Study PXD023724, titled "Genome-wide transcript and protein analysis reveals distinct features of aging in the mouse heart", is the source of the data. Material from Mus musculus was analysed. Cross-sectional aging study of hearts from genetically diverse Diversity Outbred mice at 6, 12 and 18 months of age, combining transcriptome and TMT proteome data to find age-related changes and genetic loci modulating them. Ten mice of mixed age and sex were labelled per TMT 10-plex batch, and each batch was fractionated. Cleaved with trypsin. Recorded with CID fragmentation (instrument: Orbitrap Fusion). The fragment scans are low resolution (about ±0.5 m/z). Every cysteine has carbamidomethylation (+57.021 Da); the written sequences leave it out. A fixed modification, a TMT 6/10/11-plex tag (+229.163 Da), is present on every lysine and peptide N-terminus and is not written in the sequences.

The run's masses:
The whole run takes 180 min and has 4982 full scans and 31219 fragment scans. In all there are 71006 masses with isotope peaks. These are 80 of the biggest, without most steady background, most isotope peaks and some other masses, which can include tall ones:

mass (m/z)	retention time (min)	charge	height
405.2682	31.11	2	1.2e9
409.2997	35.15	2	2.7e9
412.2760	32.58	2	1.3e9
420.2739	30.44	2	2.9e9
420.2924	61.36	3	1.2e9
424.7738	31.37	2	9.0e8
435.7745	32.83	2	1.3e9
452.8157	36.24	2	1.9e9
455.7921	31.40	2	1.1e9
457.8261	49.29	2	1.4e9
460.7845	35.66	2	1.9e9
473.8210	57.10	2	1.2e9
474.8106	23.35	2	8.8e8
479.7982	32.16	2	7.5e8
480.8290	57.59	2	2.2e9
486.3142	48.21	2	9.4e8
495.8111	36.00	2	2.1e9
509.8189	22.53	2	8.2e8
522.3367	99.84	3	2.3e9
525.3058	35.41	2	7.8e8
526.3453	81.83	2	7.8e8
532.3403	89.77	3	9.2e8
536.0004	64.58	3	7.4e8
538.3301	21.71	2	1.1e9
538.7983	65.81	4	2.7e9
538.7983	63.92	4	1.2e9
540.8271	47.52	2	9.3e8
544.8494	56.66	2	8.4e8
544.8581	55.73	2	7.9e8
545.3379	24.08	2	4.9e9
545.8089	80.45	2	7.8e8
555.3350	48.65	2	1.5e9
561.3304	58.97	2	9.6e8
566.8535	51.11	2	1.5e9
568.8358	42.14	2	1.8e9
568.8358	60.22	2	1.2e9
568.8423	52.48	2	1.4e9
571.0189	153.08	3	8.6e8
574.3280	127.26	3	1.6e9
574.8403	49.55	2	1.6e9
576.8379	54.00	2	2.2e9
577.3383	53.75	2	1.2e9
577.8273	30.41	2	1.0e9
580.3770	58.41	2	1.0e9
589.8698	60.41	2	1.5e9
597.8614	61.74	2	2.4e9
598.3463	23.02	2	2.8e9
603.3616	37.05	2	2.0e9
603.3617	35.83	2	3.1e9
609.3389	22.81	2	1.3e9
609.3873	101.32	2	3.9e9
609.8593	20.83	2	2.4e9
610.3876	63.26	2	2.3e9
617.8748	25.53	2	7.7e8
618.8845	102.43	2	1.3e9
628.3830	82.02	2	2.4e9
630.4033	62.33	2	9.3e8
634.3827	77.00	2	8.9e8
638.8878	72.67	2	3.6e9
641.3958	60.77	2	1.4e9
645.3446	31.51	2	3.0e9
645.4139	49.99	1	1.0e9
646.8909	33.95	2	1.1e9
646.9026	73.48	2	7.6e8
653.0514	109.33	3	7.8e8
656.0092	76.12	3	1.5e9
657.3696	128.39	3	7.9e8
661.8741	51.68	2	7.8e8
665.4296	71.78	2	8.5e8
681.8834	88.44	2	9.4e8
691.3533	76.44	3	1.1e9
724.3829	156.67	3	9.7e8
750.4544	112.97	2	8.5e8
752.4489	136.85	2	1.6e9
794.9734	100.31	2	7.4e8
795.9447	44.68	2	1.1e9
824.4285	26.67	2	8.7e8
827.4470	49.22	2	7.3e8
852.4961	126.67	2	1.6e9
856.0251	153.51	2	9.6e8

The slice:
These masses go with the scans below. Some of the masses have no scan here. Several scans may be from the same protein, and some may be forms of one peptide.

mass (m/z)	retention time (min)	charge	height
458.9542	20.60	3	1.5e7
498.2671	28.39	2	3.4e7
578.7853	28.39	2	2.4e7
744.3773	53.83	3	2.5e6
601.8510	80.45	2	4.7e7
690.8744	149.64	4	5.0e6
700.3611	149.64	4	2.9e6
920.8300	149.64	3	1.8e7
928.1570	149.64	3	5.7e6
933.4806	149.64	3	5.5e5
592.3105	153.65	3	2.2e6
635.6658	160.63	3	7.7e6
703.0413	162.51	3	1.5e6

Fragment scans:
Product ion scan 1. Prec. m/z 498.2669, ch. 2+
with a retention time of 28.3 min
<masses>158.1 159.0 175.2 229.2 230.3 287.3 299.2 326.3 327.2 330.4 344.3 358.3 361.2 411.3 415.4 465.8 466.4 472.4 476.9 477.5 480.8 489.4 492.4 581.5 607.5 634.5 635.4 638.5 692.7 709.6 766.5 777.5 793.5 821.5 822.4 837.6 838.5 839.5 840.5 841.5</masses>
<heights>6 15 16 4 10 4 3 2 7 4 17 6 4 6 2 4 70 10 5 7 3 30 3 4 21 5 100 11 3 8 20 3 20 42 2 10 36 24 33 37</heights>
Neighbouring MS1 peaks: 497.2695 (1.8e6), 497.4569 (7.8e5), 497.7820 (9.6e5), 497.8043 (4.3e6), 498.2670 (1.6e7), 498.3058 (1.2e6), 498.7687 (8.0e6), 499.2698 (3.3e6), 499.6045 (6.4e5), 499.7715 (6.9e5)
Explained peaks: 175.2 is y1, 361.2 is y2, 581.5 is y4, 638.5 is y5, 709.6 is y6, 287.3 is b1, 358.3 is b2, 415.4 is b3, 472.4 is b4, 635.4 is b5, 821.5 is b6, 158.1 is y1-NH3, 344.3 is y2-NH3, 330.4 is a2, 607.5 is a5, 793.5 is a6, 489.4 is prec-H2O^2, 159.0 is immonium W, 822.4 is b6 iso1
Best match: GAGGYWR [99%]
Protein: NAD-dependent protein deacylase sirtuin-5, mitochondrial (Sirt5, Q8K2C6)

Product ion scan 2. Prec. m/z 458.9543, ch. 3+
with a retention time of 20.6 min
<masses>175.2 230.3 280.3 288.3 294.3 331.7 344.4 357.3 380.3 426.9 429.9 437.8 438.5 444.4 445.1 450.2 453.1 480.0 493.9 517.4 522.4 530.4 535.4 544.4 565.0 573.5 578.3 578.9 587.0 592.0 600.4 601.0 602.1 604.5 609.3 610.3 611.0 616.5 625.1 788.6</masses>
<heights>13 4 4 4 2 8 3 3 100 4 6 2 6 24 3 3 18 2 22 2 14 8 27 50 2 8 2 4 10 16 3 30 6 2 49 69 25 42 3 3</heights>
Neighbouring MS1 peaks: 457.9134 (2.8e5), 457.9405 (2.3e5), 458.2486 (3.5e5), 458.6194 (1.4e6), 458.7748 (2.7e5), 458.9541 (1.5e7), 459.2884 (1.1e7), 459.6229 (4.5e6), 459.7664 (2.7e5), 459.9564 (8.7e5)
Explained peaks: 175.2 is y1, 288.3 is y2, 517.4 is y4, 788.6 is y7, 294.3 is b1^2, 380.3 is b3^2, 429.9 is b4^2, 493.9 is b5^2, 544.4 is b6^2, 601.0 is b7^2, 535.4 is b6-H2O^2, 592.0 is b7-H2O^2, 616.5 is y5 or a2, 453.1 is prec-H2O^3
Best match: KGDVQTIR [99%]
Protein: Xin actin-binding repeat-containing protein 1 (Xirp1, O70373)

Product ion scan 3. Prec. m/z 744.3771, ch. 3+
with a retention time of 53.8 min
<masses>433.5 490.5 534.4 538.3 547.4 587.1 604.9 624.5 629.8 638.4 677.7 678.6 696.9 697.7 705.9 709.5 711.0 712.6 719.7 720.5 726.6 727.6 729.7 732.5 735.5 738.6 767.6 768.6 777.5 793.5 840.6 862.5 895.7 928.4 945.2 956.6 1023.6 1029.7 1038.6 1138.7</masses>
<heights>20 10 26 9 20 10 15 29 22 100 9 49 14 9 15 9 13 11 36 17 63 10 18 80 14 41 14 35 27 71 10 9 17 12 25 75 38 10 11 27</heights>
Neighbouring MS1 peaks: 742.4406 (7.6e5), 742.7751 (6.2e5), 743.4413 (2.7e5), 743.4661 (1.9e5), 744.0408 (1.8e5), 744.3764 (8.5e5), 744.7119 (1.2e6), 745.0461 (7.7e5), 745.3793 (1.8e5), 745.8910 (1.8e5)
Explained peaks: 433.5 is y2, 534.4 is y3, 678.6 is y5, 793.5 is y6, 956.6 is y7, 547.4 is y8^2, 604.9 is y9^2, 945.2 is y14^2, 490.5 is b2, 767.6 is b4, 895.7 is b5, 1023.6 is b6, 1138.7 is b7, 638.4 is b8^2, 719.7 is b9^2, 777.5 is b10^2, 928.4 is b14^2, 862.5 is y13-H2O^2, 711.0 is b9-H2O^2, 768.6 is b10-H2O^2, 840.6 is b12-H2O^2, 738.6 is prec-H2O^3
Best match: IFYNQQN[Deamidated]HYDGSTGK [85%] / IFYN[Deamidated]QQNHYDGSTGK [10%]
The site of the modification is ambiguous.
Protein: Adiponectin (Adipoq, Q60994)

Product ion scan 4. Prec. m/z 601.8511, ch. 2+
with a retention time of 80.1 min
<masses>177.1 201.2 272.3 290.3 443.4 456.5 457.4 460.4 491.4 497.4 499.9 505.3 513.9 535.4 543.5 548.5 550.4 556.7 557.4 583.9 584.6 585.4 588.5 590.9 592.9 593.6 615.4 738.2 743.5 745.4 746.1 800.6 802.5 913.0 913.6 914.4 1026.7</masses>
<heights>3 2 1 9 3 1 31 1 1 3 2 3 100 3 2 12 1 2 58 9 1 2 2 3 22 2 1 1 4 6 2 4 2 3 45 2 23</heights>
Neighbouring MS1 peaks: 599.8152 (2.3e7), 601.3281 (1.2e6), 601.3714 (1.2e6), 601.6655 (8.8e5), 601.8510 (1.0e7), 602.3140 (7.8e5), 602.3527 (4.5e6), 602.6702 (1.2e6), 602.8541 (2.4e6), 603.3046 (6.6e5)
Explained peaks: 177.1 is y2, 290.3 is y3, 743.5 is b5, 800.6 is b6, 913.6 is b7, 1026.7 is b8, 497.4 is b3-NH3, 592.9 is prec-H2O^2, 914.4 is b7 iso1
Best match: LGNTQGIISA [99%]
Protein: ATP synthase peripheral stalk subunit OSCP, mitochondrial (Atp5po, Q9DB20)

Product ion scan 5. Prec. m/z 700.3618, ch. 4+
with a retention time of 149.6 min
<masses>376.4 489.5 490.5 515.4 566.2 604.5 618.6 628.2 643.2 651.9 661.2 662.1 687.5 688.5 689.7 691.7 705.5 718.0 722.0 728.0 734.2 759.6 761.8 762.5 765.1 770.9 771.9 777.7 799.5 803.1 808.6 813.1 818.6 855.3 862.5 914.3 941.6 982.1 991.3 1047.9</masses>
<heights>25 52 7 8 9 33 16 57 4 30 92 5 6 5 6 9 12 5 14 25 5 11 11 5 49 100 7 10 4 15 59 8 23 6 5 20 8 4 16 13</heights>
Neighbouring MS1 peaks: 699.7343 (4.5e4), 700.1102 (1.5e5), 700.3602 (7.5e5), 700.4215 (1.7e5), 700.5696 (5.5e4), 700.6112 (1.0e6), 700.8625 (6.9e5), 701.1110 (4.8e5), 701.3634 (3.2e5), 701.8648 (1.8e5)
Explained peaks: 376.4 is y1, 489.5 is y2, 618.6 is y3, 705.5 is y4, 818.6 is y5, 734.2 is y11^2, 777.7 is y12^2, 813.1 is y13^2, 914.3 is y15^2, 515.4 is b3, 941.6 is b16^2, 991.3 is b17^2, 1047.9 is b18^2, 687.5 is y4-H2O, 982.1 is b17-H2O^2, 490.5 is y2 iso1
Best match: GEVPCTVTTASPLDDAVLSELK with a calcium ion in place of two protons (+37.947 Da) (unlocalised) [90%]
Protein: ATP synthase peripheral stalk subunit OSCP, mitochondrial (Atp5po, Q9DB20)

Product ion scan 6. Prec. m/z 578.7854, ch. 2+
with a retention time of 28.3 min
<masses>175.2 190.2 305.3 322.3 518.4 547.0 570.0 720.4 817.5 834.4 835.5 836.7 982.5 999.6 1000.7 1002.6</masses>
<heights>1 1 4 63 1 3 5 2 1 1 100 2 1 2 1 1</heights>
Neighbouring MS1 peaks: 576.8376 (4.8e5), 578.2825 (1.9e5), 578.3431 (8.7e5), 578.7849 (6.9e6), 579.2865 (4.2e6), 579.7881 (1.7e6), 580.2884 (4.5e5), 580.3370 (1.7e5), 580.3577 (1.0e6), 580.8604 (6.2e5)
Explained peaks: 175.2 is y1, 322.3 is y2, 720.4 is b4, 835.5 is b5, 982.5 is b6, 305.3 is y2-NH3, 817.5 is b5-H2O, 570.0 is prec-H2O^2, 836.7 is b5 iso1
Best match: TTCQDFR [65%] / SSNMADFR [5%]
The evidence is split between these peptides.

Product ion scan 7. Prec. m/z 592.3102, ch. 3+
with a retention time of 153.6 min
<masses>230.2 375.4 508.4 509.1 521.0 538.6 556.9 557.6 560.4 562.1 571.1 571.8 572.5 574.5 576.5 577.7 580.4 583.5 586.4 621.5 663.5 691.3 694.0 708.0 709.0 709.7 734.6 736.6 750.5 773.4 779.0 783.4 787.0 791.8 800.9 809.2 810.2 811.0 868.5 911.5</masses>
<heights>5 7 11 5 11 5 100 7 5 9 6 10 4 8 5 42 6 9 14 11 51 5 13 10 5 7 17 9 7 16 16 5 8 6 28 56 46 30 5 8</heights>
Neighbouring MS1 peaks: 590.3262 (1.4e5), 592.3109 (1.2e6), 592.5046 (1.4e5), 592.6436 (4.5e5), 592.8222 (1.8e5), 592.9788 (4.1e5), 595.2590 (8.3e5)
Explained peaks: 663.5 is y6, 577.7 is y11^2, 708.0 is y13^2, 621.5 is b3, 734.6 is b4, 556.9 is b8^2, 694.0 is b11^2, 750.5 is b12^2, 800.9 is b13^2, 783.4 is y7-NH3, 911.5 is y9-NH3, 576.5 is b9-H2O^2
Best match: MLFLLGADGGCITR plus a sodium ion in place of a proton (+21.982 Da), site not determined [40%]
Protein: NADH-ubiquinone oxidoreductase 75 kDa subunit, mitochondrial (Ndufs1, Q91VD9), if the peptide is right

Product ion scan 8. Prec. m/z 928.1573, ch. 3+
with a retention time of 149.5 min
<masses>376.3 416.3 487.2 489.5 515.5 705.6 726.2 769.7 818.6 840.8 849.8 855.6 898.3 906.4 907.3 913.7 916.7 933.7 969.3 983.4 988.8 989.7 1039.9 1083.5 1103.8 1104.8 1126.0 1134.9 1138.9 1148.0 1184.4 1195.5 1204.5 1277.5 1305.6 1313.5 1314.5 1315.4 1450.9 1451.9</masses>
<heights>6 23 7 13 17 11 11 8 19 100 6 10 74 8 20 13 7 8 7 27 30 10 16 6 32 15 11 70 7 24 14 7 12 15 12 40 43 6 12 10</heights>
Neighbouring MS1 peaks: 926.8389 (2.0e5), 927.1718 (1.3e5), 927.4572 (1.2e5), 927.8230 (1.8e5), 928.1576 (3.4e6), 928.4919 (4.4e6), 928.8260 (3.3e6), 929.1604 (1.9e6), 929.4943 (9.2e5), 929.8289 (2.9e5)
Explained peaks: none
Best match: not identified

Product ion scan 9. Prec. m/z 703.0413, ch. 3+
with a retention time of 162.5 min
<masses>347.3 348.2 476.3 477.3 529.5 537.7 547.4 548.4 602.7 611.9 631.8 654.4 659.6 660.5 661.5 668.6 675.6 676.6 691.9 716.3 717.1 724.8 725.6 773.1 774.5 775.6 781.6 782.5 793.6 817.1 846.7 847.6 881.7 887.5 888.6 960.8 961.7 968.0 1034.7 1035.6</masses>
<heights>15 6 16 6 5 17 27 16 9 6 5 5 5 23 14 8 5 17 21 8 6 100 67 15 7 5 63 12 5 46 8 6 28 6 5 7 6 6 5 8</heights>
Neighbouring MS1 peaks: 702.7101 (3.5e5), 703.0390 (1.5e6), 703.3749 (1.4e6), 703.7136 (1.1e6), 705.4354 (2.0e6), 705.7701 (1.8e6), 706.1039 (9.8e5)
Explained peaks: 347.3 is y3, 476.3 is y4, 547.4 is y5, 660.5 is y6, 887.5 is y8, 1034.7 is y9, 775.6 is b5, 846.7 is b6, 537.7 is b8^2, 724.8 is b11^2, 477.3 is y4 iso1
Best match: FSPLTANLM[Oxidation]NLLAEN[Deamidated]GR [80%]
Protein: ATP synthase peripheral stalk subunit OSCP, mitochondrial (Atp5po, Q9DB20), if the peptide is right

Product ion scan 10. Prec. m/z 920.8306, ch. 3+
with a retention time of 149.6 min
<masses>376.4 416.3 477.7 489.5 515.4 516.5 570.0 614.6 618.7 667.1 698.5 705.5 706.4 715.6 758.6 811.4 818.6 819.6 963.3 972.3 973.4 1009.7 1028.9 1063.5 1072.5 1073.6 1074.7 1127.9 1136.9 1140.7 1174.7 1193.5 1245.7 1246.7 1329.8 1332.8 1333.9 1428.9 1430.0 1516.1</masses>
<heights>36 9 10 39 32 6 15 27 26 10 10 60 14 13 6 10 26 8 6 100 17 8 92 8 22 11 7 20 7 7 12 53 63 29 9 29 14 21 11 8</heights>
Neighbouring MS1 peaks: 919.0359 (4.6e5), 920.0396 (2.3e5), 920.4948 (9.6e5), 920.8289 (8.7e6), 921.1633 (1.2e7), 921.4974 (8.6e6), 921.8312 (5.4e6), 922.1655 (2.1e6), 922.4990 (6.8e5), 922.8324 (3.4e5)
Relative to scan 5, this peptide measures about 37.95 Da lighter. Recurring here: that scan's b3, y1, y2, y3, y4 and y5. Moved by the same mass, divided by the ion's charge: that scan's b17^2 to 972.3, b18^2 to 1028.9, y12^2 to 758.6.
Explained peaks: 376.4 is y1, 489.5 is y2, 618.7 is y3, 705.5 is y4, 818.6 is y5, 1428.9 is y11, 1516.1 is y12, 758.6 is y12^2, 416.3 is b2, 515.4 is b3, 1174.7 is b9, 1245.7 is b10, 1332.8 is b11, 667.1 is b11^2, 972.3 is b17^2, 1028.9 is b18^2, 1072.5 is b19^2, 1136.9 is b20^2, 1193.5 is b21^2, 963.3 is b17-H2O^2, 1127.9 is b20-H2O^2, 516.5 is b3 iso1, 706.4 is y4 iso1, 819.6 is y5 iso1, 1246.7 is b10 iso1, 1333.9 is b11 iso1, 1430.0 is y11 iso1
Best match: GEVPCTVTTASPLDDAVLSELK [99%]
Protein: ATP synthase peripheral stalk subunit OSCP, mitochondrial (Atp5po, Q9DB20)

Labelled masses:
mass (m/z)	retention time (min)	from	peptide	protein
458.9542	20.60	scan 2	KGDVQTIR	Xirp1
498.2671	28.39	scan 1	GAGGYWR	Sirt5
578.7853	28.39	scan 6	TTCQDFR (uncertain)	-
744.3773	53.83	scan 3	IFYNQQN[Deamidated]HYDGSTGK (site uncertain)	Adipoq
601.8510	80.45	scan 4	LGNTQGIISA	Atp5po
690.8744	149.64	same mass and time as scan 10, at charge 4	GEVPCTVTTASPLDDAVLSELK	Atp5po
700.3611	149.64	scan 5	GEVPCTVTTASPLDDAVLSELK, carrying a calcium ion in place of two protons (+37.947 Da) at an undetermined site	Atp5po
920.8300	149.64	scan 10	GEVPCTVTTASPLDDAVLSELK	Atp5po
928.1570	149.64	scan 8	unknown	-
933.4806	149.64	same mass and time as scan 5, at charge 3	GEVPCTVTTASPLDDAVLSELK, carrying a calcium ion in place of two protons (+37.947 Da) at an undetermined site	Atp5po
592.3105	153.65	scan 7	MLFLLGADGGCITR + a sodium ion in place of a proton (+21.982 Da) (site open) (only a guess)	Ndufs1, if the peptide is right
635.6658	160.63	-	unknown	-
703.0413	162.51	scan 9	FSPLTANLM[Oxidation]NLLAEN[Deamidated]GR (uncertain)	Atp5po, if the peptide is right

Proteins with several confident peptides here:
- Scans 4, 5 and 10: 2 peptides of ATP synthase peripheral stalk subunit OSCP, mitochondrial (Atp5po, Q9DB20). These scans cover residues 118-127 and 137-158 of its 213 residues. Scan 9 may belong here too.